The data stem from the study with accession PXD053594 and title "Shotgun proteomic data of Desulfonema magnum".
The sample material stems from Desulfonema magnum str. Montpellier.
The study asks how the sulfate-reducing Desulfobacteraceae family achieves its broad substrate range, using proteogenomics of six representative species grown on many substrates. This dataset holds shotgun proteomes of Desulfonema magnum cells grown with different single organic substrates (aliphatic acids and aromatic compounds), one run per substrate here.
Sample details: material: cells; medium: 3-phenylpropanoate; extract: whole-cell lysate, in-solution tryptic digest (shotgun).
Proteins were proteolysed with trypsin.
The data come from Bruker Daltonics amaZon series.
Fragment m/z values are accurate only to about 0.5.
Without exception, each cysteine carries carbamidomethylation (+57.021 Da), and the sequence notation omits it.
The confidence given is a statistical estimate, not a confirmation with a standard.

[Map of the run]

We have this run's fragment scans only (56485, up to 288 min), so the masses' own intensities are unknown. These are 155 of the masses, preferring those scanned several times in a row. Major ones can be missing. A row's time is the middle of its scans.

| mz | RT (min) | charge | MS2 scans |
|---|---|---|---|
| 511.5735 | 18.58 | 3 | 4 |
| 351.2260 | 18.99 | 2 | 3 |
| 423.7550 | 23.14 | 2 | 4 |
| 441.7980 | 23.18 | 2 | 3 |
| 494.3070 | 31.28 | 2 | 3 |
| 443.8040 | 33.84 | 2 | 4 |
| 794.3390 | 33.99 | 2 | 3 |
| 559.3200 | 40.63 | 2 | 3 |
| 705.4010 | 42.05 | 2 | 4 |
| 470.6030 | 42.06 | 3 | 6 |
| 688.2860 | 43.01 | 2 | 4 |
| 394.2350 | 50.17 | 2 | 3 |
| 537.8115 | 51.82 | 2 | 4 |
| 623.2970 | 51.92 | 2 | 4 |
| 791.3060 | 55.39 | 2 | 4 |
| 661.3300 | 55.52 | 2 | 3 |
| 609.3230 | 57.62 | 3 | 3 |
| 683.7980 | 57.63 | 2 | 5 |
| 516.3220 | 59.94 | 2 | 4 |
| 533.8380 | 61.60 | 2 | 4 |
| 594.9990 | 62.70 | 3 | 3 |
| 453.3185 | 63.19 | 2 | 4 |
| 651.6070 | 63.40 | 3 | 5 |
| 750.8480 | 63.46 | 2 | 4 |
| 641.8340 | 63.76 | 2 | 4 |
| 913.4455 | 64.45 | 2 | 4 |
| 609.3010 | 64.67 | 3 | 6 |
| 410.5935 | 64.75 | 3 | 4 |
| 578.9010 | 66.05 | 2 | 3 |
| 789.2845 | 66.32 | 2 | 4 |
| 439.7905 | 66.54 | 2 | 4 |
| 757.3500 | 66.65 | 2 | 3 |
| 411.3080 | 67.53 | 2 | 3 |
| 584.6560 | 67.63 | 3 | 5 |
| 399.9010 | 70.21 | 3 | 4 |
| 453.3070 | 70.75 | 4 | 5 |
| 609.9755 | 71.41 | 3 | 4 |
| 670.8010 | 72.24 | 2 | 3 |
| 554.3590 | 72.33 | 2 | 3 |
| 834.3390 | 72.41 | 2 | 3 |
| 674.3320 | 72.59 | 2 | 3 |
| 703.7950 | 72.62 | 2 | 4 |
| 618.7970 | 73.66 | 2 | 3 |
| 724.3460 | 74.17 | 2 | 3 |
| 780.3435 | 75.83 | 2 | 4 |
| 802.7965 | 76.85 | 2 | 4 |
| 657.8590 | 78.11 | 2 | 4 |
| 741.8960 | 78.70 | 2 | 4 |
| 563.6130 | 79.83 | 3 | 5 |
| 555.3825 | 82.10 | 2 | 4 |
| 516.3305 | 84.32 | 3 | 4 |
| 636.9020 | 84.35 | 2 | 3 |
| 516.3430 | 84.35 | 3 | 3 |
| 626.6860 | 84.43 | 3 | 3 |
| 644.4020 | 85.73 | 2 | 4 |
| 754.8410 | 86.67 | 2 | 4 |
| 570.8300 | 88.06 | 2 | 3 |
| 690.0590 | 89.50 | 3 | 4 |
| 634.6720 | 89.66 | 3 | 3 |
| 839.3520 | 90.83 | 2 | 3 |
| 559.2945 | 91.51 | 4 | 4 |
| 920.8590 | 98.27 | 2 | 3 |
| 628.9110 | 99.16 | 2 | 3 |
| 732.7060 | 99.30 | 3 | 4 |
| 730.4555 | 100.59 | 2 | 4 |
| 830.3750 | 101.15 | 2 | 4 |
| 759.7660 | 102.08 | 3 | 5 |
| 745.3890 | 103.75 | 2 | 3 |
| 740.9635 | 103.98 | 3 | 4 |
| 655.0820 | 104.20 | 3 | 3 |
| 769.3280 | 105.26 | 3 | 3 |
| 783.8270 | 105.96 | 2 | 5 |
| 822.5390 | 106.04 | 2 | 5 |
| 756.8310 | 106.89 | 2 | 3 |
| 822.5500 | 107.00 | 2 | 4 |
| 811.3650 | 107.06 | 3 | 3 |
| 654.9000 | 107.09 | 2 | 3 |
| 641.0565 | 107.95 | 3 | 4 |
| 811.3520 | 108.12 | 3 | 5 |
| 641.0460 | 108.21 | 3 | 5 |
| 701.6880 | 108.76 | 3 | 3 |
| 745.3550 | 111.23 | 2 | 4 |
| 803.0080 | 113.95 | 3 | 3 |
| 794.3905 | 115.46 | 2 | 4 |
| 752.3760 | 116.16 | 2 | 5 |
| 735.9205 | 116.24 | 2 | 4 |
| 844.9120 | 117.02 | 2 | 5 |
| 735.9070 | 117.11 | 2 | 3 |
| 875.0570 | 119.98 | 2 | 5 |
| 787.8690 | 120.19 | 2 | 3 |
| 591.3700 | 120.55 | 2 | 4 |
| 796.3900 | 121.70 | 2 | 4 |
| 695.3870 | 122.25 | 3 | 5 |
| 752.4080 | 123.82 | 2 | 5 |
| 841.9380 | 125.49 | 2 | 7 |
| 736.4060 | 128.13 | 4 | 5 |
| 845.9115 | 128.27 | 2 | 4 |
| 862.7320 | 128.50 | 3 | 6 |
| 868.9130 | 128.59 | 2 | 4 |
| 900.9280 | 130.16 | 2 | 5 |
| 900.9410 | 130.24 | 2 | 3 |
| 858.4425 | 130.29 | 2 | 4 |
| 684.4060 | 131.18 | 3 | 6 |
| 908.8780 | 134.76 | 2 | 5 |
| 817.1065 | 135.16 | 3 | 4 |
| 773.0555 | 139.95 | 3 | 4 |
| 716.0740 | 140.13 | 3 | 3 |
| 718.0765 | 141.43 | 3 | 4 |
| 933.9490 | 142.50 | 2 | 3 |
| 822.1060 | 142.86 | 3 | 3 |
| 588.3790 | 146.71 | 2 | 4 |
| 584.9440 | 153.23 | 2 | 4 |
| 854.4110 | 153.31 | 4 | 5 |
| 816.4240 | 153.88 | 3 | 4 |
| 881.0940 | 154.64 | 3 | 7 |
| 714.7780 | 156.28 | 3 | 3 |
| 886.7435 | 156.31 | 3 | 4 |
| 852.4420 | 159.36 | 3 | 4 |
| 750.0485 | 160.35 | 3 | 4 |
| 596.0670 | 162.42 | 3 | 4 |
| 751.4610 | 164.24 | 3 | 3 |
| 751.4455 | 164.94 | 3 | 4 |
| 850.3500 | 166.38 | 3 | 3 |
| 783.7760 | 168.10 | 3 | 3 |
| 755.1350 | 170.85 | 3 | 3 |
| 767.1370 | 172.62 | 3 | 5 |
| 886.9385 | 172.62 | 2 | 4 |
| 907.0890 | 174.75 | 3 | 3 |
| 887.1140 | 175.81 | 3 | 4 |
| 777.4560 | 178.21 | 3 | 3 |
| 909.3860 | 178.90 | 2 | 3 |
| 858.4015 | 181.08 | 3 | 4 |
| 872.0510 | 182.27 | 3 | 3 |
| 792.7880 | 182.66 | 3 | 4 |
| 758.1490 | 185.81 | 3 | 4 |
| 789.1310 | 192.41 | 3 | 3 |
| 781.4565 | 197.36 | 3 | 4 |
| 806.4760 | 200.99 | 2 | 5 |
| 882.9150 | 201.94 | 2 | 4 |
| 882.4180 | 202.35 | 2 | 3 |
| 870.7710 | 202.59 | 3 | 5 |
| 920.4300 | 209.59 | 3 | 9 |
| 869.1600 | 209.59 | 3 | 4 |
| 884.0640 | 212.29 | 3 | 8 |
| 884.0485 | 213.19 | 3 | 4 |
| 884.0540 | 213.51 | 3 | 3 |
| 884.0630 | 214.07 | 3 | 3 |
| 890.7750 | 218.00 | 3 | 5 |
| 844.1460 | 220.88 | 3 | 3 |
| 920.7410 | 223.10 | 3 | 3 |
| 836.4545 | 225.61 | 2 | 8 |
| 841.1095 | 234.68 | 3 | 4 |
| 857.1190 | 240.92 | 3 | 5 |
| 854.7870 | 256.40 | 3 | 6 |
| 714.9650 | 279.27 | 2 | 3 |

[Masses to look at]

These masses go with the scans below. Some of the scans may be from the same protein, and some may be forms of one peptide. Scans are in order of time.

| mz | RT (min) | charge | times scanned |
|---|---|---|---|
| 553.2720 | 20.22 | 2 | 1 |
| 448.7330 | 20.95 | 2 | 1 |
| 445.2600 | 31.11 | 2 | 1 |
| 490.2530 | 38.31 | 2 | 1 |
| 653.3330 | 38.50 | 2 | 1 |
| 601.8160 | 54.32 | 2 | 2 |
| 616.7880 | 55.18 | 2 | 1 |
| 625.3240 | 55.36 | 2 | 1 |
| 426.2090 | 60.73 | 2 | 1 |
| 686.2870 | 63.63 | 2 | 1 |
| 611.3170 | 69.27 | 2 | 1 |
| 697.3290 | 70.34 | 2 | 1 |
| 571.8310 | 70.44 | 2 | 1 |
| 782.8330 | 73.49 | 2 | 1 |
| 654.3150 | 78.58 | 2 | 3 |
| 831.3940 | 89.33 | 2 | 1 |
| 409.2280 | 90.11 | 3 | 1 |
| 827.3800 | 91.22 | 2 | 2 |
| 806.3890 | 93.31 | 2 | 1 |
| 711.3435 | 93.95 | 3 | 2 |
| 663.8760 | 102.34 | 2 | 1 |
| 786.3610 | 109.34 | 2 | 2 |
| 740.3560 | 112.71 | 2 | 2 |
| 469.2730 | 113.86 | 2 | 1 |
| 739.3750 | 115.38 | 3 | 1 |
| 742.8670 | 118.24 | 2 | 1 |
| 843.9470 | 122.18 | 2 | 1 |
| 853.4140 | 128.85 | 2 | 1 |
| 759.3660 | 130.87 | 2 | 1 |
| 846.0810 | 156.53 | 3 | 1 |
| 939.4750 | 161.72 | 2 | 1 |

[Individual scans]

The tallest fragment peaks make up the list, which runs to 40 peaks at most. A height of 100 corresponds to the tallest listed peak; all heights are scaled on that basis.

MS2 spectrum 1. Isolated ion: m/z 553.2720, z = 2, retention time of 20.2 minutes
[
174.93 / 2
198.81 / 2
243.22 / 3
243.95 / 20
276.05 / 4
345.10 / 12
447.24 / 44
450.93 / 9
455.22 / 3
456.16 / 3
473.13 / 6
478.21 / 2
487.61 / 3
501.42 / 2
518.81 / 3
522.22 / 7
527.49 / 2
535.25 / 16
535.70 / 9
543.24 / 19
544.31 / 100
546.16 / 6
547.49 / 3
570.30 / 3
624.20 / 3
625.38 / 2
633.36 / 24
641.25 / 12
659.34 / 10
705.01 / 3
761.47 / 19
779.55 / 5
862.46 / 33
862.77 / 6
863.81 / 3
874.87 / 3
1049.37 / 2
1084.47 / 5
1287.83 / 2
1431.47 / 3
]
Sequence: NETGASVGNTR
Estimated probability: 99%
From: Formylmethanofuran dehydrogenase subunit E domain-containing protein (dnm_057640, A0A975BQA2)
Explained peaks:
ion	m/z
y1	174.93
b2	243.95
y2	276.05
b3	345.10
y4	447.24
b5-H2O	455.22
b5-NH3	456.16
b5	473.13
b6-NH3	543.24
precursor-H2O^2	544.31
y5	546.16
y6	633.36
b7-H2O	641.25
b7	659.34
y8	761.47
y9	862.46

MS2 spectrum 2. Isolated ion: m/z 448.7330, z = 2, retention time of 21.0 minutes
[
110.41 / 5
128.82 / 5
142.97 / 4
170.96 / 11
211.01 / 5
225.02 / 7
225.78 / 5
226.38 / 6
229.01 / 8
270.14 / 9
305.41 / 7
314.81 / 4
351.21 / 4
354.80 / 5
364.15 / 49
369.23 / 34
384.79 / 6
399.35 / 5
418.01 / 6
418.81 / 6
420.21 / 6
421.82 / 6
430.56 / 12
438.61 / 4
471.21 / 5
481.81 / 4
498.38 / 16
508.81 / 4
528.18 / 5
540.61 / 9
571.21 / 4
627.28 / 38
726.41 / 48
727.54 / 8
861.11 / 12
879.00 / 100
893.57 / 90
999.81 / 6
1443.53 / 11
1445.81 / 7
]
Sequence: GLVEEGHR
Estimated probability: 99%
From: 2-amino-3,7-dideoxy-D-threo-hept-6-ulosonate synthase (aroA2, A0A975GNG0)
Explained peaks:
ion	m/z
b2	170.96
b3	270.14
y3-H2O	351.21
y6-H2O^2	354.80
y6^2	364.15
y3	369.23
b4	399.35
y7^2	420.21
y4	498.38
b5	528.18
y5	627.28
y6	726.41
y6 13C	727.54

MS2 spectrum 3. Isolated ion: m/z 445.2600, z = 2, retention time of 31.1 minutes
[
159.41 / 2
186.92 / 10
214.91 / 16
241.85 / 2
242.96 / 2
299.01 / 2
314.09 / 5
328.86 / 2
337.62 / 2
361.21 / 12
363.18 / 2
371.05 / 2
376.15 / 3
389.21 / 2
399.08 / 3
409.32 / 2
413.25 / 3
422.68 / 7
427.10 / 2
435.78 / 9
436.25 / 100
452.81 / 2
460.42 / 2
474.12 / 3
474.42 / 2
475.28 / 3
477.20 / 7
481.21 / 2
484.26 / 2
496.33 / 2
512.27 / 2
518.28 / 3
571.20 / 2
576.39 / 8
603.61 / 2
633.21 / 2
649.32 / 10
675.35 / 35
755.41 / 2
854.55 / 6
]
Sequence: TIVVTGGSR
Estimated probability: 99%
From: 3-oxoacyl-[acyl-carrier-protein] reductase (fabG, A0A975GUB5)
Explained peaks:
ion	m/z
a2	186.92
b2	214.91
b3	314.09
y4	376.15
b4	413.25
precursor-H2O^2	436.25
y5	477.20
y6	576.39
y7	675.35

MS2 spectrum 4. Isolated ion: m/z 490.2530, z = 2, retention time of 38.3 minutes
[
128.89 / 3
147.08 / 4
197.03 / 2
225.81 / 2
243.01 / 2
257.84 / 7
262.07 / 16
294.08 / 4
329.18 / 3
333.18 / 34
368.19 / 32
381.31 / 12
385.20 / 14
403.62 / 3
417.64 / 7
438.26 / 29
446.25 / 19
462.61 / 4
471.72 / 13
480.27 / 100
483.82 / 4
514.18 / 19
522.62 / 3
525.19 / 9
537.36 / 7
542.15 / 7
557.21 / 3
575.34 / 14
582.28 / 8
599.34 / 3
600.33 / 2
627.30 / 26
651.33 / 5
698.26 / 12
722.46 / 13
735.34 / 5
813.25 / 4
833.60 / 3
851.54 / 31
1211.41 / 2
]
Sequence: GAEANVGSFK
Estimated probability: 99%
From: Uncharacterized protein (dnm_008810, A0A975BGH7)
Explained peaks:
ion	m/z
y1	147.08
y2	294.08
b4	329.18
y3	381.31
y4	438.26
a6	514.18
b6-NH3	525.19
y5	537.36
b6	542.15
b7-NH3	582.28
b7	599.34
y6	651.33
y7	722.46
y8	851.54

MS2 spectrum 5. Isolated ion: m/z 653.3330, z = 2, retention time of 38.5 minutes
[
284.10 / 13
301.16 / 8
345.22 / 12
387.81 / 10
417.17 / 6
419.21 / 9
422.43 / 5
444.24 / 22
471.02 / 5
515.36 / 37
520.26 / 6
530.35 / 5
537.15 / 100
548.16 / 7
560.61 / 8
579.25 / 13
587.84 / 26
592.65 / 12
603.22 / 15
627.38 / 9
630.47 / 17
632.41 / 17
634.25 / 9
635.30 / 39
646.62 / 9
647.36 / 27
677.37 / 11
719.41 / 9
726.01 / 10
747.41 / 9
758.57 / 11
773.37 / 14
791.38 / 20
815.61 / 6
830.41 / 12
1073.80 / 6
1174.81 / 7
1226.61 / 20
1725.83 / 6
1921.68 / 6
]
Sequence: MTGEEKDAVLGR
Estimated probability: 99%
From: 3-hydroxybutyryl-CoA dehydrogenase (hbd2, A0A975BPP4)
Explained peaks:
ion	m/z
y3	345.22
b4	419.21
y4	444.24
y5	515.36
a5	520.26
b5-H2O	530.35
y10^2	537.15
b5	548.16
y11^2	587.84
y6	630.47
y7	758.57
b7-H2O	773.37
b7	791.38
y10	1073.80
y11	1174.81

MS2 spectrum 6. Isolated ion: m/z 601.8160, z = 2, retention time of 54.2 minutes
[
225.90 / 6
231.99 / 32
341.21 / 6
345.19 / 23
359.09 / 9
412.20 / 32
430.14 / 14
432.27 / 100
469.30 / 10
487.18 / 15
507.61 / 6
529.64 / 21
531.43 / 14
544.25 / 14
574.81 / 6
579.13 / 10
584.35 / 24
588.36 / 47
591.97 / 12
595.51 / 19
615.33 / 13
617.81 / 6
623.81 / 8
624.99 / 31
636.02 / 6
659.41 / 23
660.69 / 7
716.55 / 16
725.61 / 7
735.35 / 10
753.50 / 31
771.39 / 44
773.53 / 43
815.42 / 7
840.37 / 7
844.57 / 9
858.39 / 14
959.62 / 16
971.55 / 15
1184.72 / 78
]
Sequence: GSVDAGGAGVSIGR
Estimated probability: 99%
From: 2-amino-3,7-dideoxy-D-threo-hept-6-ulosonate synthase (aroA2, A0A975GNG0)
Explained peaks:
ion	m/z
y2	231.99
b4-H2O	341.21
y3	345.19
b4	359.09
b5-H2O	412.20
b5	430.14
y4	432.27
b6-H2O	469.30
b6	487.18
y5	531.43
b7	544.25
y6	588.36
b8	615.33
y7	659.41
y8	716.55
b10	771.39
y9	773.53
b11-H2O	840.37
y10	844.57
b11	858.39
y11	959.62
b12	971.55

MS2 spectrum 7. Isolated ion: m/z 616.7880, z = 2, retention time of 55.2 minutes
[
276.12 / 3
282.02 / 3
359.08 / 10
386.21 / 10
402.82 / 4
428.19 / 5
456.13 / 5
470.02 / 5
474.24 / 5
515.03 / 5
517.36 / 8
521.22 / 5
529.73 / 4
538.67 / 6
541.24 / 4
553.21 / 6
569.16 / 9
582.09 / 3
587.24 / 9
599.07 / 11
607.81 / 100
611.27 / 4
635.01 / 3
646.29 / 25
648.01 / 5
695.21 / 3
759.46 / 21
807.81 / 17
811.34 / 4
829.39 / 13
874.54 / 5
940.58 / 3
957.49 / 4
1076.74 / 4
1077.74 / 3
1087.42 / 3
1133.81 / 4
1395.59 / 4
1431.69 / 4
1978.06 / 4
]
Sequence: VGSDDIELQEK
Estimated probability: 99%
From: Methyltransferase, TsaA-like (dnm_086750, A0A975BWT1)
Explained peaks:
ion	m/z
y2	276.12
b4	359.08
y3-H2O	386.21
b5-H2O	456.13
b5	474.24
y4	517.36
y9^2	538.67
b6-H2O	569.16
b6	587.24
precursor-H2O^2	607.81
y5	646.29
y6	759.46
b8-H2O	811.34
b8	829.39
y7	874.54
b9-NH3	940.58
b9	957.49
y9	1076.74
y9 13C	1077.74

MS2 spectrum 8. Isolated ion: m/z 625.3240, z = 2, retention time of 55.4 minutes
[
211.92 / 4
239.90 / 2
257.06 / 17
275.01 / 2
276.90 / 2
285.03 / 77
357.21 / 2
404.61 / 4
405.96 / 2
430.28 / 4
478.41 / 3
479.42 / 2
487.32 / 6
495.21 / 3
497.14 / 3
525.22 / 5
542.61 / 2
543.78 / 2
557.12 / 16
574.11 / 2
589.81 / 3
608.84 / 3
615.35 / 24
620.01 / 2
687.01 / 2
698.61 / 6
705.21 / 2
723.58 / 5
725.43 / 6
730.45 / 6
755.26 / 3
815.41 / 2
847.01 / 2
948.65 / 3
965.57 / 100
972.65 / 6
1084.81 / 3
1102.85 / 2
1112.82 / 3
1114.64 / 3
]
Sequence: HFPLTETYNK
Estimated probability: 90%
From: Formylmethanofuran dehydrogenase subunit E domain-containing protein (dnm_057640, A0A975BQA2)
Explained peaks:
ion	m/z
a2	257.06
b2	285.03
b4	495.21
y4	525.22
y9^2	557.12
b6	725.43
y6	755.26
y8	965.57

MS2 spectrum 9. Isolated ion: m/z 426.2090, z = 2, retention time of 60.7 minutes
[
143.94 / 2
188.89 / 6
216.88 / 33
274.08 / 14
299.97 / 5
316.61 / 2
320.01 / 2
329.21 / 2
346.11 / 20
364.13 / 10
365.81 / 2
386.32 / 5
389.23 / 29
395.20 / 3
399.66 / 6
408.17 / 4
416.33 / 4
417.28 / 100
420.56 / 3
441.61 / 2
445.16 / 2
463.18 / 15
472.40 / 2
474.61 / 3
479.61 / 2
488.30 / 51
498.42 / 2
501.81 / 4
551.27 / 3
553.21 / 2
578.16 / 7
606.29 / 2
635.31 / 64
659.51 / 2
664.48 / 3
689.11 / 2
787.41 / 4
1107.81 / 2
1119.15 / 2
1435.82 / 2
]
Sequence: DTFVDVR
Estimated probability: 95%
From: Cadherin domain-containing protein, DUF4347 (dnm_038860, A0A975BLU0)
Explained peaks:
ion	m/z
b2	216.88
y2	274.08
b3-H2O	346.11
b3	364.13
y3	389.23
precursor-H2O^2	417.28
b4-H2O	445.16
b4	463.18
y4	488.30
b5	578.16
y5	635.31

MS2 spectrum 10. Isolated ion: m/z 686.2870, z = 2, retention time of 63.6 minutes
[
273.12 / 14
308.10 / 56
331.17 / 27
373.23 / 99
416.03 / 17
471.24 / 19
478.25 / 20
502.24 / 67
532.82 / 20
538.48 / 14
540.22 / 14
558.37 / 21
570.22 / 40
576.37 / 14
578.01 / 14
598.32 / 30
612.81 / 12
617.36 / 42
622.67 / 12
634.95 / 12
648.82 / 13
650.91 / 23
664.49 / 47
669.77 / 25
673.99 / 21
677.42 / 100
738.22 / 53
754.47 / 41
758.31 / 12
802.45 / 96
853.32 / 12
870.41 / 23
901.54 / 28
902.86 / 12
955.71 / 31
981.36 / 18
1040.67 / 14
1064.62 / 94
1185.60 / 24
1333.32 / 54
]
Sequence: FCYVNADEPTR
Estimated probability: 99%
From: DUF1638 (dnm_035180, A0A975BKP0)
Explained peaks:
ion	m/z
b2	308.10
y3	373.23
b3	471.24
y4	502.24
y9^2	532.82
b4	570.22
y10^2	612.81
y5	617.36
precursor-H2O^2	677.42
y7	802.45
b7-NH3	853.32
b7	870.41
y8	901.54
b8-H2O	981.36
y9	1064.62

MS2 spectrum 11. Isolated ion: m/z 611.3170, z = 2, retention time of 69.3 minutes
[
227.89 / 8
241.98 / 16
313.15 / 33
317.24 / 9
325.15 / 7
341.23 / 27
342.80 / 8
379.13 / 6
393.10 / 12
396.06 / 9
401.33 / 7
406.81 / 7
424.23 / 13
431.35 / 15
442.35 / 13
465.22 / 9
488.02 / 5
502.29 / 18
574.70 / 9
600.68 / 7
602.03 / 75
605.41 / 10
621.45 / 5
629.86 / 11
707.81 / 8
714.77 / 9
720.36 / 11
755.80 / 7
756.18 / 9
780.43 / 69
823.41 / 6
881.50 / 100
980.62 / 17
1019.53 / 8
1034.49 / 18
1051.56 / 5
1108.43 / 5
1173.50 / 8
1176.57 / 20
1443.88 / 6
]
Sequence: IGAVTYDANIGK
Estimated probability: 99%
From: Cadherin domain-containing protein, DUF4347 (dnm_038860, A0A975BLU0)
Explained peaks:
ion	m/z
y3	317.24
b4	341.23
b5-H2O	424.23
y4	431.35
b5	442.35
y5	502.29
precursor-H2O^2	602.03
b6	605.41
b7	720.36
y7	780.43
y8	881.50
y9	980.62
y10-NH3	1034.49
y10	1051.56

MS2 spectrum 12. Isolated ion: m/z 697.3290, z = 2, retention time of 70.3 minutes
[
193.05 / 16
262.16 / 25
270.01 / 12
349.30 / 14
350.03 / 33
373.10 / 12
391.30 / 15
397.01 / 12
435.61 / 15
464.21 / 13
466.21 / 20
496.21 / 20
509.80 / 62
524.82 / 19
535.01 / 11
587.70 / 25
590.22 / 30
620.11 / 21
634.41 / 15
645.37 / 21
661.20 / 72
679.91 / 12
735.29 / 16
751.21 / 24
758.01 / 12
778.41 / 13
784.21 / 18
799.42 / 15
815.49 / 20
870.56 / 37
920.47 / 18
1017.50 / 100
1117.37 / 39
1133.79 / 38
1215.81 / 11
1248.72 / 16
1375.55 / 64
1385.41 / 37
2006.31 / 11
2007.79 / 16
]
Sequence: GYGVFHLNDEDK
Estimated probability: 99%
From: Formylmethanofuran dehydrogenase subunit E domain-containing protein (dnm_057640, A0A975BQA2)
Explained peaks:
ion	m/z
a2	193.05
y2	262.16
a4	349.30
y3-H2O	373.10
y3	391.30
y7^2 or b8-H2O^2	435.61
a5	496.21
y10^2	587.70
y5	620.11
b6	661.20
y7	870.56
y8	1017.50

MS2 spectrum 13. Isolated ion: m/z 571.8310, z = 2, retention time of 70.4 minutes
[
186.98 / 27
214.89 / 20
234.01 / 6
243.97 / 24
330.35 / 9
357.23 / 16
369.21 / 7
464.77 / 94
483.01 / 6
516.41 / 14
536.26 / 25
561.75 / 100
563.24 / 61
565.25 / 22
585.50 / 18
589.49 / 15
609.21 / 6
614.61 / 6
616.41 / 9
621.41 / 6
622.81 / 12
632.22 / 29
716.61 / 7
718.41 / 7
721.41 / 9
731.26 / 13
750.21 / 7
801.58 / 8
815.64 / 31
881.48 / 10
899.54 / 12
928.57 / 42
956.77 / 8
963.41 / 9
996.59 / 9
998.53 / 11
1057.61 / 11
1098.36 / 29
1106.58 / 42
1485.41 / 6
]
Sequence: TILTQNDLPK
Estimated probability: 98%
From: Pyridoxal-phosphate dependent enzyme domain-containing protein (dnm_022990, A0A975GMX3)
Explained peaks:
ion	m/z
a2	186.98
b2	214.89
y2	243.97
y3	357.23
y8^2	464.77
precursor-H2O^2	563.24
y7	815.64
b8-H2O	881.48
b8	899.54
y8	928.57
b9	996.59

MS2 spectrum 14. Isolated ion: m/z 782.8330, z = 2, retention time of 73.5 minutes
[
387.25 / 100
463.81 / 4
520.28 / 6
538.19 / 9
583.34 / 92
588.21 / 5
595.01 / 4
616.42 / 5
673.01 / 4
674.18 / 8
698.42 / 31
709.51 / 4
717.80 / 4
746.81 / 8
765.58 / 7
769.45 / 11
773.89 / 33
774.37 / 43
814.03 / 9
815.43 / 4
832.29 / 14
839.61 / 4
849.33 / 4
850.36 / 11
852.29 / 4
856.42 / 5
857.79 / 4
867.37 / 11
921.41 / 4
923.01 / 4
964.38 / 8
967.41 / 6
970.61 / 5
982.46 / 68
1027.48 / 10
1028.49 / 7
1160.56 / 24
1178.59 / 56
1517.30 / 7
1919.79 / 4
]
Sequence: MSDGFGNSADPVPDR
Estimated probability: 99%
From: Cadherin domain-containing protein, DUF4347 (dnm_038860, A0A975BLU0)
Explained peaks:
ion	m/z
y3	387.25
b5-H2O	520.28
b5	538.19
y5	583.34
y12^2	616.42
y6	698.42
y7	769.45
precursor-H2O^2	773.89
b9-H2O	849.33
b9-NH3	850.36
y8	856.42
b9	867.37
b10-H2O	964.38
y9	970.61
b10	982.46
y10	1027.48
y10 13C	1028.49
b12-H2O	1160.56
b12	1178.59

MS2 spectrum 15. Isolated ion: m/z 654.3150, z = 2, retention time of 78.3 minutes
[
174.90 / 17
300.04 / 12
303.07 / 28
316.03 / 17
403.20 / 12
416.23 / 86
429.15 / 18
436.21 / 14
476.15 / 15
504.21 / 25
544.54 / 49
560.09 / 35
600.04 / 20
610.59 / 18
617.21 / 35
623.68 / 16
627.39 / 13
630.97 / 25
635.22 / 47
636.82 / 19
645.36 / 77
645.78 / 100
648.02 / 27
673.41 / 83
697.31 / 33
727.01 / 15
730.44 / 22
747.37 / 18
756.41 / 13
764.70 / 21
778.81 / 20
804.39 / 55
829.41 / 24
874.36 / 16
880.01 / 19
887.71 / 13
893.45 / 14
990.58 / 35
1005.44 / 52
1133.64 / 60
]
Sequence: TSEWMEQIQR
Estimated probability: 99%
From: Methyltransferase, TsaA-like (dnm_086750, A0A975BWT1)
Explained peaks:
ion	m/z
b3-H2O	300.04
y2	303.07
y6^2	403.20
y3	416.23
a4	476.15
b4	504.21
y8^2	560.09
b5-H2O	617.21
b5	635.22
precursor-H2O^2	645.78
y5	673.41
y6	804.39
b7-H2O	874.36
y7	990.58
b8	1005.44
b9	1133.64

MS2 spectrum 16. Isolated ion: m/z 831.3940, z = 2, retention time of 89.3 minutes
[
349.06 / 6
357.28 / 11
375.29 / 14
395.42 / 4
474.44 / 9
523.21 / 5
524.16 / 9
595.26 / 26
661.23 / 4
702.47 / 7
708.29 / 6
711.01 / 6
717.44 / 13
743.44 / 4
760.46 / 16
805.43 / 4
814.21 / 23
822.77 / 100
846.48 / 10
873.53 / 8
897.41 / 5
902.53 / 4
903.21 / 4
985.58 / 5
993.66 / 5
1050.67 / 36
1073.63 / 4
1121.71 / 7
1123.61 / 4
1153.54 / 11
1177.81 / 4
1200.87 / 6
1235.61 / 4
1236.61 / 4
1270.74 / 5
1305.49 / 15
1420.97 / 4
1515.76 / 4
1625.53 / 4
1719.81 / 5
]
Sequence: MGCLQAQLCNEPLK
Estimated probability: 99%
From: D-3-phosphoglycerate dehydrogenase (serA2, A0A975GS90)
Explained peaks:
ion	m/z
b3	349.06
y3	357.28
b6	661.23
y6-NH3	743.44
y6	760.46
precursor-H2O^2	822.77
y7	873.53
b8	902.53
y10	1200.87
b11	1305.49
b13	1515.76

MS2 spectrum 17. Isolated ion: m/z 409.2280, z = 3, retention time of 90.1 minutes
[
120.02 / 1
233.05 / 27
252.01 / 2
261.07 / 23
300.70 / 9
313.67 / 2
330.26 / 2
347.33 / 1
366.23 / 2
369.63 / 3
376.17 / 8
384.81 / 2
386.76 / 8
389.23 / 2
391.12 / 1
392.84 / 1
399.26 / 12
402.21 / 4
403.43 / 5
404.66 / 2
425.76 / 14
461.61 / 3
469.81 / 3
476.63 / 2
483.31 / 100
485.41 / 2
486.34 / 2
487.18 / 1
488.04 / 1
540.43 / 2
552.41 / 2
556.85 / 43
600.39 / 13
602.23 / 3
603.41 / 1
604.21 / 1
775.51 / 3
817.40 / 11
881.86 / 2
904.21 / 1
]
Sequence: LFDLHPDAGLK
Estimated probability: 99%
From: Cyclic nucleotide-binding domain-containing protein (dnm_000340, A0A975GJY1)
Explained peaks:
ion	m/z
a2	233.05
b2	261.07
y6^2	300.70
y7^2	369.63
b3	376.17
precursor-H2O^3	403.43
y8^2	425.76
y9^2	483.31
y5-NH3	486.34
y10^2	556.85
y6	600.39

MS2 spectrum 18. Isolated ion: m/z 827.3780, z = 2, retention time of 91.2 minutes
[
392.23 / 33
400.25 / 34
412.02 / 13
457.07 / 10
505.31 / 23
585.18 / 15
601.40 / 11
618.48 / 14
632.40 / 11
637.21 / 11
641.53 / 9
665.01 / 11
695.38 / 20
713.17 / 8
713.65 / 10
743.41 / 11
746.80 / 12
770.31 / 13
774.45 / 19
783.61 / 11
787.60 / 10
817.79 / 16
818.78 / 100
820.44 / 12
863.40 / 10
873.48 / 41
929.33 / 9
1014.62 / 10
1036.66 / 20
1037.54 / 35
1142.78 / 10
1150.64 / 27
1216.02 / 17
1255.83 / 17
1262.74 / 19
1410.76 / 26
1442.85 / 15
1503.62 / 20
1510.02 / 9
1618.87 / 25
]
Sequence: NNYIIYVDDHYPK
Estimated probability: 99%
From: Pyridoxal-phosphate dependent enzyme domain-containing protein (dnm_022990, A0A975GMX3)
Explained peaks:
ion	m/z
b3	392.23
b4	505.31
b5-NH3	601.40
b5	618.48
y11^2	713.65
y6	774.45
precursor-H2O^2	818.78
y7	873.48
y8	1036.66
y10	1262.74
b11	1410.76

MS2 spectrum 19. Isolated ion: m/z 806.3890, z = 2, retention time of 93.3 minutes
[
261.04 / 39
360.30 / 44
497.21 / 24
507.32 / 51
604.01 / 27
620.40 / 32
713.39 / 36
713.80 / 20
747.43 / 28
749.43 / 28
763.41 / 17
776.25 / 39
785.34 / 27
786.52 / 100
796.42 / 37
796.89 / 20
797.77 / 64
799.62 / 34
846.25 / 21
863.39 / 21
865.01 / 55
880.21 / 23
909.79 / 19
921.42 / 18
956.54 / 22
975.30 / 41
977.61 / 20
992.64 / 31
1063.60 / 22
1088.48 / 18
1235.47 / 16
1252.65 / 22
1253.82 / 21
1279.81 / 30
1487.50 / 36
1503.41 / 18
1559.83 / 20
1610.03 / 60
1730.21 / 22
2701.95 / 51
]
Sequence: ANFSEANEELFVNK
Estimated probability: 99%
From: Formylmethanofuran dehydrogenase subunit E domain-containing protein (dnm_057640, A0A975BQA2)
Explained peaks:
ion	m/z
y2	261.04
y3	360.30
y8^2	497.21
y4	507.32
b6 or y5	620.40
y12^2	713.80
y6	749.43
precursor-H2O^2	797.77
b8-NH3	846.25
b8	863.39
y8	992.64
y9	1063.60
b10-NH3	1088.48
b11-NH3	1235.47
b11	1252.65
b11 13C	1253.82
y11	1279.81

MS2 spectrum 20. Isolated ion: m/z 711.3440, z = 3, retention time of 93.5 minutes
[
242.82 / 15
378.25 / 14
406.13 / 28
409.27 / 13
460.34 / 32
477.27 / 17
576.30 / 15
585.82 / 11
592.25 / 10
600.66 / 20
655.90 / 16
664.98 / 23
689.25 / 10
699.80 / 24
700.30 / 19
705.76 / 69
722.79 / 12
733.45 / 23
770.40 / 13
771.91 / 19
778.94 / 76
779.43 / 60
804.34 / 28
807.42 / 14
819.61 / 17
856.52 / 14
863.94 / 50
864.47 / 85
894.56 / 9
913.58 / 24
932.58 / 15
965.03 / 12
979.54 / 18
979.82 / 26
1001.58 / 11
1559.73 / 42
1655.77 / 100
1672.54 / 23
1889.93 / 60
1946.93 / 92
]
Sequence: NAGYAVIDGHTTQACLDGLR
Estimated probability: 99%
From: Formylmethanofuran dehydrogenase subunit E domain-containing protein (dnm_057640, A0A975BQA2)
Explained peaks:
ion	m/z
a4	378.25
b4	406.13
y4	460.34
b5	477.27
b6	576.30
b12-NH3^2 or b12-H2O^2	592.25
b12^2	600.66
b13-H2O^2 or y12-H2O^2	655.90
y12^2 or b13^2	664.98
b7	689.25
b14^2	700.30
y13^2	722.79
y6	733.45
y14^2	778.94
b8 or y7	804.34
y15-H2O^2	819.61
y16^2	863.94
b17^2	894.56
y8	932.58
y18-H2O^2	965.03
b19^2	979.82
b15	1559.73
y15	1655.77
y17	1889.93
y18	1946.93

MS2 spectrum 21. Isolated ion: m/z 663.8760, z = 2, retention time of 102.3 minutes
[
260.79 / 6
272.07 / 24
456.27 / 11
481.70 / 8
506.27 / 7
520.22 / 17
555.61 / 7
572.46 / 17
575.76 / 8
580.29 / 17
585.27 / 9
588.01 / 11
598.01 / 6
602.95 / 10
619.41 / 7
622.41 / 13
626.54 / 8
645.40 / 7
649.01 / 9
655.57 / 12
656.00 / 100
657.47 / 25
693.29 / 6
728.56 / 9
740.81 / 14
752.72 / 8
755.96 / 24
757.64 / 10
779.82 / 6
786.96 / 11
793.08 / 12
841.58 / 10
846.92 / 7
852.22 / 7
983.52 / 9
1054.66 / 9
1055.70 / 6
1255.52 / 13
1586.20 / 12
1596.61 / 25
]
Sequence: AGGLISVASNIAPR with an M+1 precursor
Estimated probability: 85%
From: 4-hydroxy-tetrahydrodipicolinate synthase (dapA, A0A975GPY3)
Explained peaks:
ion	m/z
y2	272.07
y4	456.27
b7-H2O	580.29
y6	657.47
y7	728.56
b10-H2O	852.22
b11	983.52
b12	1054.66
b12 13C	1055.70

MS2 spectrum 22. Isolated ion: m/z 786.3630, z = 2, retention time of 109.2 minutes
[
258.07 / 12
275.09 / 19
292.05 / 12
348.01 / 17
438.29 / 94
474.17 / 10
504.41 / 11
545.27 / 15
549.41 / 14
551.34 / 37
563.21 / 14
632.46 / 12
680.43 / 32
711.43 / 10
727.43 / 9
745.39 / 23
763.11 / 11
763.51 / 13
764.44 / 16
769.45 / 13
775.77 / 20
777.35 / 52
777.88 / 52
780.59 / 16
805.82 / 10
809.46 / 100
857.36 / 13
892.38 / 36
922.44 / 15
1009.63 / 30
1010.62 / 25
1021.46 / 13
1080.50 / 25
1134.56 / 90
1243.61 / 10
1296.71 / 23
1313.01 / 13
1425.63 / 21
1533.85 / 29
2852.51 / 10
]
Sequence: AGFESASLEELYQK
Estimated probability: 99%
From: D-3-phosphoglycerate dehydrogenase (serA2, A0A975GS90)
Explained peaks:
ion	m/z
b3-H2O or y2-NH3	258.07
y2	275.09
y3	438.29
b5-H2O	474.17
b6-H2O	545.27
y4	551.34
b6	563.21
b7-H2O	632.46
y5	680.43
b8-H2O	745.39
b8	763.51
precursor-H2O^2	777.35
y6	809.46
b9	892.38
y7	922.44
y8	1009.63
b10	1021.46
y9	1080.50
b11	1134.56
y11	1296.71
b13	1425.63

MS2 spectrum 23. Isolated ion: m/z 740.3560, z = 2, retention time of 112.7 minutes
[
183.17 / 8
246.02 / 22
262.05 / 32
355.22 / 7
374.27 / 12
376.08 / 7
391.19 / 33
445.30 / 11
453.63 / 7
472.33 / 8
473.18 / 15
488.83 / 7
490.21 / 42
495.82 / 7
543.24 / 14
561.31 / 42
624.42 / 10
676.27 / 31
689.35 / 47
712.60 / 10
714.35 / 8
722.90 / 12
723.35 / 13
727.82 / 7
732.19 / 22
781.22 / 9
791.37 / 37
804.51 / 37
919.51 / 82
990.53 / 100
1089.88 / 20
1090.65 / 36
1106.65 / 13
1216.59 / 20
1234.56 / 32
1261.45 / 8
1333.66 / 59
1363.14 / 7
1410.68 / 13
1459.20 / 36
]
Sequence: NFEVADDPFAQVK
Estimated probability: 99%
From: Formylmethanofuran dehydrogenase subunit E domain-containing protein (dnm_057640, A0A975BQA2)
Explained peaks:
ion	m/z
y2	246.02
b2	262.05
y3	374.27
b3	391.19
y4	445.30
b4-H2O	472.33
b4-NH3	473.18
b4	490.21
y9^2	495.82
b5-H2O	543.24
b5	561.31
b6	676.27
y6	689.35
precursor-NH3^2	732.19
b7	791.37
y7	804.51
y8	919.51
y9	990.53
b10	1106.65
b11-H2O	1216.59
b11	1234.56
b12	1333.66

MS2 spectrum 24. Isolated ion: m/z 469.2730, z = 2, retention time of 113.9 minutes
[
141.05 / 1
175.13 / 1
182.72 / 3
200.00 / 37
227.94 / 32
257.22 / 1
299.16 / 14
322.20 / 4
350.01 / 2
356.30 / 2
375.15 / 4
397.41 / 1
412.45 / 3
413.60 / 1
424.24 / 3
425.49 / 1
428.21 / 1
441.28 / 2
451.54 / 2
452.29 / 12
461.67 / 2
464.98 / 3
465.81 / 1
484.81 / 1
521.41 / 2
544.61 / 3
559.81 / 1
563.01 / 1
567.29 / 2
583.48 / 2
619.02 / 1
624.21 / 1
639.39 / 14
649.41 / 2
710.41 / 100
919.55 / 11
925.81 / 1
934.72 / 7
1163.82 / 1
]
Sequence: NIAGIFFR
Estimated probability: 98%
From: Formylmethanofuran dehydrogenase subunit E domain-containing protein (dnm_057640, A0A975BQA2)
Explained peaks:
ion	m/z
y1	175.13
a2	200.00
b3	299.16
y2	322.20
b4	356.30
y7^2	412.45
b5-NH3	452.29
y5	639.39
y6	710.41

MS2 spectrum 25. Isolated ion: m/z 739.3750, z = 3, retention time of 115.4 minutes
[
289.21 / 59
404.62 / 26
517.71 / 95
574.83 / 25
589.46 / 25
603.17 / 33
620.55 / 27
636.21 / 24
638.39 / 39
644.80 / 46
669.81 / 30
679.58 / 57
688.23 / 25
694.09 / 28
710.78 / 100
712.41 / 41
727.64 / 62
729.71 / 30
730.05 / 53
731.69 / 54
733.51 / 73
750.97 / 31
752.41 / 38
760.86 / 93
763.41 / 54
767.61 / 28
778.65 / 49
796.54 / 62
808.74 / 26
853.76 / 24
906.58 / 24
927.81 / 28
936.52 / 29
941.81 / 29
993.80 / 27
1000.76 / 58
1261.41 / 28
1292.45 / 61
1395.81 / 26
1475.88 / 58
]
Sequence: IVNIASVVGASGNPGQANYVASK
Estimated probability: 90%
From: 3-oxoacyl-[acyl-carrier-protein] reductase (fabG, A0A975GUB5)
Explained peaks:
ion	m/z
y10^2	517.71
y11^2	574.83
y12^2	603.17
y15^2	710.78
y7	752.41
y16^2	760.86
b8	796.54
y18^2 or b9	853.76
b10-H2O	906.58
y20-H2O^2	936.52
y13	1292.45

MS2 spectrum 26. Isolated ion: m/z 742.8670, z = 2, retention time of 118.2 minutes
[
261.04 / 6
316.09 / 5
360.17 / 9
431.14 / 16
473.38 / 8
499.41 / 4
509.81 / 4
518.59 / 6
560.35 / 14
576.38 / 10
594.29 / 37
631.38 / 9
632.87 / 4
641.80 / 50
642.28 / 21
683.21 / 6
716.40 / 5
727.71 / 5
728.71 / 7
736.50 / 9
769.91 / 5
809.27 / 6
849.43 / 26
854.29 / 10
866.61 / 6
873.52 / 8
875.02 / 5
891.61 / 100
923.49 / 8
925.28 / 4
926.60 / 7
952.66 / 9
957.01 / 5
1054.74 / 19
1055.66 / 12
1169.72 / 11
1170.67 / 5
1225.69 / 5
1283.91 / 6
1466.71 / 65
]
Sequence: AMLDYPYASLVNK
Estimated probability: 99%
From: Electron transfer flavoprotein subunit beta (dnm_006990, A0A975BGM3)
Explained peaks:
ion	m/z
y2	261.04
b3	316.09
y3	360.17
b4	431.14
y4	473.38
y5	560.35
b5-H2O or y10-H2O^2	576.38
b5	594.29
y6	631.38
y11-H2O^2	632.87
y11^2	641.80
b7	854.29
y8-H2O	873.52
y8	891.61
b8	925.28
y9	1054.74
y9 13C	1055.66
y10	1169.72
y10 13C	1170.67

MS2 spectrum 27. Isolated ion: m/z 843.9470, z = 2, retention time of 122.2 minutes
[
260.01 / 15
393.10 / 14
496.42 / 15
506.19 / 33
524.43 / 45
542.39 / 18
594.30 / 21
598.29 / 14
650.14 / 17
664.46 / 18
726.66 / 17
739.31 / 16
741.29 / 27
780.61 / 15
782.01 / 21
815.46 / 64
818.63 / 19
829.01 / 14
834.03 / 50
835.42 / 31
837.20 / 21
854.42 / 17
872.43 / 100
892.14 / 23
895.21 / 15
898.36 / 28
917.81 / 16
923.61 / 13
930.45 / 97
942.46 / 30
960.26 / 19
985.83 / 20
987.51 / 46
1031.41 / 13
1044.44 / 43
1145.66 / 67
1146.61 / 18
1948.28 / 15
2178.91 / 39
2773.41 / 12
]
Sequence: LTLTITGGDPDEDVLK
Estimated probability: 90%
From: Cadherin domain-containing protein, DUF4347 (dnm_038860, A0A975BLU0)
Explained peaks:
ion	m/z
b5-H2O	524.43
b5	542.39
y7	815.46
precursor-H2O^2	835.42
b9-H2O	854.42
b9	872.43
y8	930.45
y9	987.51
y10	1044.44
y11	1145.66
y11 13C	1146.61

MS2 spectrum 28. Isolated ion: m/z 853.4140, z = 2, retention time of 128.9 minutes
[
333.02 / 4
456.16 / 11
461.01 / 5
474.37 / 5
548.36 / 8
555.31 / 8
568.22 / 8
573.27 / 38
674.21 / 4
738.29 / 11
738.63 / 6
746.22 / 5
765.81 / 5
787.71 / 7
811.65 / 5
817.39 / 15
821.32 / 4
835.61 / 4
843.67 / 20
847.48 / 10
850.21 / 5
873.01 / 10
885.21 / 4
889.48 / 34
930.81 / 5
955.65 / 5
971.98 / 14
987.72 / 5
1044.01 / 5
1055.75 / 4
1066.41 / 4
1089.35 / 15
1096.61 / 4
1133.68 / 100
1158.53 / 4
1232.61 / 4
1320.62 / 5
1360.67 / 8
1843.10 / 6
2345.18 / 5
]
Sequence: MVEGGVPFPMLSDGGGR
Estimated probability: 99%
From: Alkyl hydroperoxide reductase C (dnm_067830, A0A975BSN9)
Explained peaks:
ion	m/z
b5-H2O	456.16
b5	474.37
y6	548.36
b6-H2O	555.31
b6	573.27
y14^2	674.21
y15^2	738.29
b8	817.39
y9	889.48
y11	1133.68
b11	1158.53
y12	1232.61
b13	1360.67

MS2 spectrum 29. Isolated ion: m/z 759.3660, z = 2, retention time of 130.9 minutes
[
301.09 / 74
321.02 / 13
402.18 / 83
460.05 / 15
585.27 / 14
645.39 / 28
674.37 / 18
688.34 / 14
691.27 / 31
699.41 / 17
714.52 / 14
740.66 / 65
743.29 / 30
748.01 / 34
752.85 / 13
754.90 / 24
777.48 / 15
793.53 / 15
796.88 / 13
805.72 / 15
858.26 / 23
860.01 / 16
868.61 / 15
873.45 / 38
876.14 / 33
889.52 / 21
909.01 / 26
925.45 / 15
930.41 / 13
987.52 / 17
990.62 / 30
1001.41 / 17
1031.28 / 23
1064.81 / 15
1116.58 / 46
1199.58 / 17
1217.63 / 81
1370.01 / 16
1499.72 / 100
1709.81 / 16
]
Sequence: DDALITMLNETPGK
Estimated probability: 90%
From: Formylmethanofuran dehydrogenase subunit E domain-containing protein (dnm_057640, A0A975BQA2)
Explained peaks:
ion	m/z
y3	301.09
y4	402.18
y6	645.39
b8	873.45
y8	889.52
b9	987.52
y9	990.62
b10	1116.58
b11-H2O	1199.58
b11	1217.63

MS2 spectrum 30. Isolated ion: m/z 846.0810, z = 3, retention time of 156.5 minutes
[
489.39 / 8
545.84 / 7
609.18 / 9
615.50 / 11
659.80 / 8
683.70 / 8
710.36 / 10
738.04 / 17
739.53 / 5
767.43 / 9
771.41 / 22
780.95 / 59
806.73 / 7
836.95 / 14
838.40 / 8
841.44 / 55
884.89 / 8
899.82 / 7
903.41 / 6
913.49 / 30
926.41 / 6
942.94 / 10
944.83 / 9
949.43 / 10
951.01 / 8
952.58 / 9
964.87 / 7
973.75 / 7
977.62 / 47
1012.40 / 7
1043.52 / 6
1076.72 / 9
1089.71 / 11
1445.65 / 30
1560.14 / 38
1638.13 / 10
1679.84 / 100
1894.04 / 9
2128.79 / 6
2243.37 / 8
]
Sequence: GCFEEPKPIIFQLPIGTEADFK
Estimated probability: 90%
From: Elongation factor G (fusA2, A0A975GQC8)
Explained peaks:
ion	m/z
y9^2	489.39
y10^2	545.84
y5	609.18
b11^2	659.80
y12^2	683.70
y6	710.36
y7	767.43
b13-H2O^2	771.41
b16^2	913.49
y17-NH3^2	949.43
b17^2	964.87
y9	977.62
b13	1560.14
b20	2243.37

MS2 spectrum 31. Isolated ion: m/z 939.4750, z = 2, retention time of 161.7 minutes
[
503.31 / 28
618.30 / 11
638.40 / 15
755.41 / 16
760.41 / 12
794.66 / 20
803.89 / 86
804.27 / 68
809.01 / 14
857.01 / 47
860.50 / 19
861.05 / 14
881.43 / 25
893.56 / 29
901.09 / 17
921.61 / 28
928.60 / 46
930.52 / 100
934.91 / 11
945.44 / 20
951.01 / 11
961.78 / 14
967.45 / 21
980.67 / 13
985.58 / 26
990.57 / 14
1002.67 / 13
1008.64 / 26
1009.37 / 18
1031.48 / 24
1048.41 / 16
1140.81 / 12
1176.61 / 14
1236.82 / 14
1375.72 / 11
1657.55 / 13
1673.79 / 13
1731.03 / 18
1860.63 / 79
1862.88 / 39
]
Sequence: GTLPSWLDDFKDGWLK
Estimated probability: 99%
From: Cadherin domain-containing protein, DUF4347 (dnm_038860, A0A975BLU0)
Explained peaks:
ion	m/z
y4	503.31
y5	618.30
b7	755.41
y13^2	803.89
y14^2	860.50
y7	893.56
precursor-H2O^2	930.52
b9-H2O	967.45
b9	985.58
y8-H2O	990.57
y8	1008.64
y10	1236.82
b12	1375.72

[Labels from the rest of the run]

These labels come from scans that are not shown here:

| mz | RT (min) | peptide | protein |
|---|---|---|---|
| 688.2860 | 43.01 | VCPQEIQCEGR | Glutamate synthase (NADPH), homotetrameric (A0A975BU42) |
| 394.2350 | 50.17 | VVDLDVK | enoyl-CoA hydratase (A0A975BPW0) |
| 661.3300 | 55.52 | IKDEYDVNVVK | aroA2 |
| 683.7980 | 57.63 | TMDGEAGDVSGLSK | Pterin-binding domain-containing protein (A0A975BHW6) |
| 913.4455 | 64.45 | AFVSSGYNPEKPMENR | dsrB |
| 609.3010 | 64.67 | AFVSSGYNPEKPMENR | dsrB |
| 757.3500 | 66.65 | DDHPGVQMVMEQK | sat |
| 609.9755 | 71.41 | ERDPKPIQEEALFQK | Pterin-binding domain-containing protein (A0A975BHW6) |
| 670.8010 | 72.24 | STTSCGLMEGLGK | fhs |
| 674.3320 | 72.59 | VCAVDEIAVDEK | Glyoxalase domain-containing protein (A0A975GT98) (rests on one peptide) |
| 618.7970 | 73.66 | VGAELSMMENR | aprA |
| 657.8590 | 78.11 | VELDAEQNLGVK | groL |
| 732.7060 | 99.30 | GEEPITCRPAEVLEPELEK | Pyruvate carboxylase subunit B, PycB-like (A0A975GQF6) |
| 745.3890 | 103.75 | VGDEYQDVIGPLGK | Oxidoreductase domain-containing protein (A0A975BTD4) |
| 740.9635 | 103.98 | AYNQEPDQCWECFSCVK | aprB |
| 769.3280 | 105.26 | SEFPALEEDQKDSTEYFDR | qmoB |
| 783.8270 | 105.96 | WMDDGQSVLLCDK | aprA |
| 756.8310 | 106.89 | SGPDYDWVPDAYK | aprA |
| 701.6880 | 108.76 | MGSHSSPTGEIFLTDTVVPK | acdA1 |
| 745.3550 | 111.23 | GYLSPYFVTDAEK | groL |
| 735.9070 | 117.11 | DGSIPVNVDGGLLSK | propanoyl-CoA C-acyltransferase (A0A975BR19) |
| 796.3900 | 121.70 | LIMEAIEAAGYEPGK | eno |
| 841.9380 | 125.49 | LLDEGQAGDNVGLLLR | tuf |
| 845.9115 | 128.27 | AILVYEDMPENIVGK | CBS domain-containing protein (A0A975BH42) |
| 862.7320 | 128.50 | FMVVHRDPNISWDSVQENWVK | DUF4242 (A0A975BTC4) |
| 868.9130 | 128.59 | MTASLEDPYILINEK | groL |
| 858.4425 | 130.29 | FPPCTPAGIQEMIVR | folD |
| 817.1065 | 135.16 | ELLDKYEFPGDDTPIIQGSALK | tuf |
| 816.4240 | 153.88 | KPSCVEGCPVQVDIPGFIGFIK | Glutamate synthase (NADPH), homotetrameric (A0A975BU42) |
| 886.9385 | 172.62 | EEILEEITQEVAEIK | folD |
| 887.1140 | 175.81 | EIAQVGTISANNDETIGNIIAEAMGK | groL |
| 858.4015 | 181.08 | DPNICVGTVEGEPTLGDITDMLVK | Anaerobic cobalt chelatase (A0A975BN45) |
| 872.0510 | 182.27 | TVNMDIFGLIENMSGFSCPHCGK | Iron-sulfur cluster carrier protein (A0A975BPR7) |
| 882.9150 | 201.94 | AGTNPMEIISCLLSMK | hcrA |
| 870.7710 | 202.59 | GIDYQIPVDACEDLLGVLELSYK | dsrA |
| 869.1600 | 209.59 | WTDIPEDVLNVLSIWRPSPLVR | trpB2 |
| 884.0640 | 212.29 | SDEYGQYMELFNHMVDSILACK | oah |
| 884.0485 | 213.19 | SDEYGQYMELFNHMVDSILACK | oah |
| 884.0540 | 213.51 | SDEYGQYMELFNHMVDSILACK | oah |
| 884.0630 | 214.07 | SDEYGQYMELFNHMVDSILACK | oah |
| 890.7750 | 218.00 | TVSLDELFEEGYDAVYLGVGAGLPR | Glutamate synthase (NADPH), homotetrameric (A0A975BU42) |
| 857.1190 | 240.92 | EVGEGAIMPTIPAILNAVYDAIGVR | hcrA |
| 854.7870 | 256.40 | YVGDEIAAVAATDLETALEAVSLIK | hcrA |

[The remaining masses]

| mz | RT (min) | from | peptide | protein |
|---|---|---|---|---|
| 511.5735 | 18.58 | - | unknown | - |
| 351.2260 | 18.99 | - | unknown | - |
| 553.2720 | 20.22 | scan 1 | NETGASVGNTR | Formylmethanofuran dehydrogenase subunit E domain-containing protein (A0A975BQA2) |
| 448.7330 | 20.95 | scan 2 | GLVEEGHR | aroA2 |
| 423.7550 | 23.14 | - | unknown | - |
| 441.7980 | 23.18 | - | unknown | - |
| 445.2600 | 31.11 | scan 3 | TIVVTGGSR | fabG |
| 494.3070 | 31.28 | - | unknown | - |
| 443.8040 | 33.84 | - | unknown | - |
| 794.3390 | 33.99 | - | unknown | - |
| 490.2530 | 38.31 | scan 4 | GAEANVGSFK | Uncharacterized protein (A0A975BGH7) |
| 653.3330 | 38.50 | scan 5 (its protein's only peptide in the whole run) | MTGEEKDAVLGR | hbd2 (rests on one peptide) |
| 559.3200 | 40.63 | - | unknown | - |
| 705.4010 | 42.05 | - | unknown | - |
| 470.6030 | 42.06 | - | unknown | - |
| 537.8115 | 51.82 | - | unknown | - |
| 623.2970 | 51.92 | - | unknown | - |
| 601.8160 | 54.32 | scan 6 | GSVDAGGAGVSIGR | aroA2 |
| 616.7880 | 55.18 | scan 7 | VGSDDIELQEK | Methyltransferase, TsaA-like (A0A975BWT1) |
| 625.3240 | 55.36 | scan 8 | HFPLTETYNK | Formylmethanofuran dehydrogenase subunit E domain-containing protein (A0A975BQA2) |
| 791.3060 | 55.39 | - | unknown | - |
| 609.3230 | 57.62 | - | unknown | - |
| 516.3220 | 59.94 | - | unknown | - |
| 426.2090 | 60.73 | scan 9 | DTFVDVR | Cadherin domain-containing protein, DUF4347 (A0A975BLU0) |
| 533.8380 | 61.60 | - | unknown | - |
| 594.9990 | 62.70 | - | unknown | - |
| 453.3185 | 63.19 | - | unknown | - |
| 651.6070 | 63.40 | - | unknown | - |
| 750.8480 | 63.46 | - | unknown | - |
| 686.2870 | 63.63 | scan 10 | FCYVNADEPTR | DUF1638 (A0A975BKP0) |
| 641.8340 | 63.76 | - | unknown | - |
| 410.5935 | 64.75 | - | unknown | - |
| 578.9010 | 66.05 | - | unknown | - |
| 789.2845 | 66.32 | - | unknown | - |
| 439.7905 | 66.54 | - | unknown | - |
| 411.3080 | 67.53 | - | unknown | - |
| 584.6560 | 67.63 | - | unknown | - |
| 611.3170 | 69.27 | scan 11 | IGAVTYDANIGK | Cadherin domain-containing protein, DUF4347 (A0A975BLU0) |
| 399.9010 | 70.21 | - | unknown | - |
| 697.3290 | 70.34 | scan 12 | GYGVFHLNDEDK | Formylmethanofuran dehydrogenase subunit E domain-containing protein (A0A975BQA2) |
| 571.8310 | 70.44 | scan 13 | TILTQNDLPK | Pyridoxal-phosphate dependent enzyme domain-containing protein (A0A975GMX3) |
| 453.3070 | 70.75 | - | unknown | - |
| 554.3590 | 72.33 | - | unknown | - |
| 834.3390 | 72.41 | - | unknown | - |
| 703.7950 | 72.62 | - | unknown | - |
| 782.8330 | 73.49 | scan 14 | MSDGFGNSADPVPDR | Cadherin domain-containing protein, DUF4347 (A0A975BLU0) |
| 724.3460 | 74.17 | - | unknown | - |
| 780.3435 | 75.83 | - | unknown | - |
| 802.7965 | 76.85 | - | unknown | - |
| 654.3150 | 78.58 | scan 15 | TSEWMEQIQR | Methyltransferase, TsaA-like (A0A975BWT1) |
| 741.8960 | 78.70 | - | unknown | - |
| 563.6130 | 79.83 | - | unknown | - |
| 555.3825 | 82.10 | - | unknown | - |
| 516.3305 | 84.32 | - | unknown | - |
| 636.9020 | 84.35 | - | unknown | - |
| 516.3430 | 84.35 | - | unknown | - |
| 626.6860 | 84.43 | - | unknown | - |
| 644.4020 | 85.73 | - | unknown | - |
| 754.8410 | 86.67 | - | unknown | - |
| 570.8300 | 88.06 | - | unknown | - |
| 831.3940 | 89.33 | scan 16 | MGCLQAQLCNEPLK | serA2 |
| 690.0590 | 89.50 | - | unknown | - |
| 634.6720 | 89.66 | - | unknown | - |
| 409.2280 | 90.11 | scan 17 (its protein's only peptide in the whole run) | LFDLHPDAGLK | Cyclic nucleotide-binding domain-containing protein (A0A975GJY1) (rests on one peptide) |
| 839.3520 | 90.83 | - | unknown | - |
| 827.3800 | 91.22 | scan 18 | NNYIIYVDDHYPK | Pyridoxal-phosphate dependent enzyme domain-containing protein (A0A975GMX3) |
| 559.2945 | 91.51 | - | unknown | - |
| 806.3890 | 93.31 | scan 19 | ANFSEANEELFVNK | Formylmethanofuran dehydrogenase subunit E domain-containing protein (A0A975BQA2) |
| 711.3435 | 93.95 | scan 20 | NAGYAVIDGHTTQACLDGLR | Formylmethanofuran dehydrogenase subunit E domain-containing protein (A0A975BQA2) |
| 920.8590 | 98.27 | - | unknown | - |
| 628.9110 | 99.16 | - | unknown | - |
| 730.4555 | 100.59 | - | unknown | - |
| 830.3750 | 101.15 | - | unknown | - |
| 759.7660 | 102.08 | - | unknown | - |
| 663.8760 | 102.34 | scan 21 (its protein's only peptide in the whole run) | AGGLISVASNIAPR with an M+1 precursor | dapA (rests on one peptide) |
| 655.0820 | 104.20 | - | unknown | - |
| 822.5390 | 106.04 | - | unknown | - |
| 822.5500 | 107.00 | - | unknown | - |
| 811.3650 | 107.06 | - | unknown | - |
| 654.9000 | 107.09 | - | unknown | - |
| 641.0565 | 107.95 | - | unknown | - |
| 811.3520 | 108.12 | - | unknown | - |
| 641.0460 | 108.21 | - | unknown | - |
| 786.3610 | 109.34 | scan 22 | AGFESASLEELYQK | serA2 |
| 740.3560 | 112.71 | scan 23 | NFEVADDPFAQVK | Formylmethanofuran dehydrogenase subunit E domain-containing protein (A0A975BQA2) |
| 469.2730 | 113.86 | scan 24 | NIAGIFFR | Formylmethanofuran dehydrogenase subunit E domain-containing protein (A0A975BQA2) |
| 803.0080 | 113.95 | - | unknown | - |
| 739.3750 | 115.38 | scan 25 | IVNIASVVGASGNPGQANYVASK | fabG |
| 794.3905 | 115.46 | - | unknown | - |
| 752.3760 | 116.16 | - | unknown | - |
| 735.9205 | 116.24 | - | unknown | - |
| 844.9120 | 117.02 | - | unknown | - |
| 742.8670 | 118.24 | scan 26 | AMLDYPYASLVNK | Electron transfer flavoprotein subunit beta (A0A975BGM3) |
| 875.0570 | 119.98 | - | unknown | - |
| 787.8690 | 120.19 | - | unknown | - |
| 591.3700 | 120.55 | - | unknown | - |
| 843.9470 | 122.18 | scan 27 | LTLTITGGDPDEDVLK | Cadherin domain-containing protein, DUF4347 (A0A975BLU0) |
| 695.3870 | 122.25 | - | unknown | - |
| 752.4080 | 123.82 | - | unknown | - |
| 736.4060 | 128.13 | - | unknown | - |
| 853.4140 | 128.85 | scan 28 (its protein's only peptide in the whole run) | MVEGGVPFPMLSDGGGR | Alkyl hydroperoxide reductase C (A0A975BSN9) (rests on one peptide) |
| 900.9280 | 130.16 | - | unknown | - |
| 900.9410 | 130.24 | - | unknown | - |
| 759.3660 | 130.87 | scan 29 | DDALITMLNETPGK | Formylmethanofuran dehydrogenase subunit E domain-containing protein (A0A975BQA2) |
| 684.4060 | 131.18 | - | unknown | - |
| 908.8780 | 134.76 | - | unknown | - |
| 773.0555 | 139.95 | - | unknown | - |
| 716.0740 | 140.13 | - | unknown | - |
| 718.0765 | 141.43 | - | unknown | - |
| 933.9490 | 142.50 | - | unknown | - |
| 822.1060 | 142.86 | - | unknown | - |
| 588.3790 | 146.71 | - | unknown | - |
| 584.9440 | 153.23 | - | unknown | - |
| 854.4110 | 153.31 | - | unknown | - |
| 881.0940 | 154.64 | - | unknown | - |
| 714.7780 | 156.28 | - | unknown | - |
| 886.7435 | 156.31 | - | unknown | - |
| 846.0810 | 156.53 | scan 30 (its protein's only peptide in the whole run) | GCFEEPKPIIFQLPIGTEADFK | fusA2 (rests on one peptide) |
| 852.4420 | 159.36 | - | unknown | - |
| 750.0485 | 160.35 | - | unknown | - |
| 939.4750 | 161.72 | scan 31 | GTLPSWLDDFKDGWLK | Cadherin domain-containing protein, DUF4347 (A0A975BLU0) |
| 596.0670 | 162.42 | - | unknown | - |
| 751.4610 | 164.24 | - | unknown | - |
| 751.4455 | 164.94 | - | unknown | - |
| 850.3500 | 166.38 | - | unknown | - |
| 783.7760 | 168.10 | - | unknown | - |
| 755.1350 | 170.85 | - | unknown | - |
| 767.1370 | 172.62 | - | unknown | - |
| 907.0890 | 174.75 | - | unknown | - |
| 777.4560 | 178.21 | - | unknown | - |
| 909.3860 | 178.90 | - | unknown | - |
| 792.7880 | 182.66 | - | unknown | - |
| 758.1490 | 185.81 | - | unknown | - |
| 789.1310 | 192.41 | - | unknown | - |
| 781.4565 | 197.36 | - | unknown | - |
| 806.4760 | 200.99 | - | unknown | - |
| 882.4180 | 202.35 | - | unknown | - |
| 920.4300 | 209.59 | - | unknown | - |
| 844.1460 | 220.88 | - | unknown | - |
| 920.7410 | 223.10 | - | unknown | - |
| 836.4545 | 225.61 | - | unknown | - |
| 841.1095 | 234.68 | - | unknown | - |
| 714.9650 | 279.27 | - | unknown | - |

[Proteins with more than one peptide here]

- Scans 1, 8, 12, 19, 20, 23, 24 and 29: 8 peptides of Formylmethanofuran dehydrogenase subunit E domain-containing protein (dnm_057640, A0A975BQA2). These scans cover residues 78-108, 146-158, 171-184, 235-244, 256-269, 271-282 and 291-298 of its 398 residues.
- Scans 2 and 6: 2 peptides of 2-amino-3,7-dideoxy-D-threo-hept-6-ulosonate synthase (aroA2, A0A975GNG0). These scans cover residues 61-68 and 219-232 of its 265 residues.
- Scans 3 and 25: 2 peptides of 3-oxoacyl-[acyl-carrier-protein] reductase (fabG, A0A975GUB5). These scans cover residues 8-16 and 138-160 of its 248 residues.
- Scans 7 and 15: 2 peptides of Methyltransferase, TsaA-like (dnm_086750, A0A975BWT1). These scans cover residues 30-40 and 167-176 of its 179 residues.
- Scans 9, 11, 14, 27 and 31: 5 peptides of Cadherin domain-containing protein, DUF4347 (dnm_038860, A0A975BLU0). These scans cover residues 1324-1339, 4781-4792, 5994-6000, 6154-6168 and 6664-6679 of its 6794 residues.
- Scans 13 and 18: 2 peptides of Pyridoxal-phosphate dependent enzyme domain-containing protein (dnm_022990, A0A975GMX3). These scans cover residues 180-192 and 290-299 of its 428 residues.
- Scans 16 and 22: 2 peptides of D-3-phosphoglycerate dehydrogenase (serA2, A0A975GS90). These scans cover residues 181-194 and 334-347 of its 526 residues.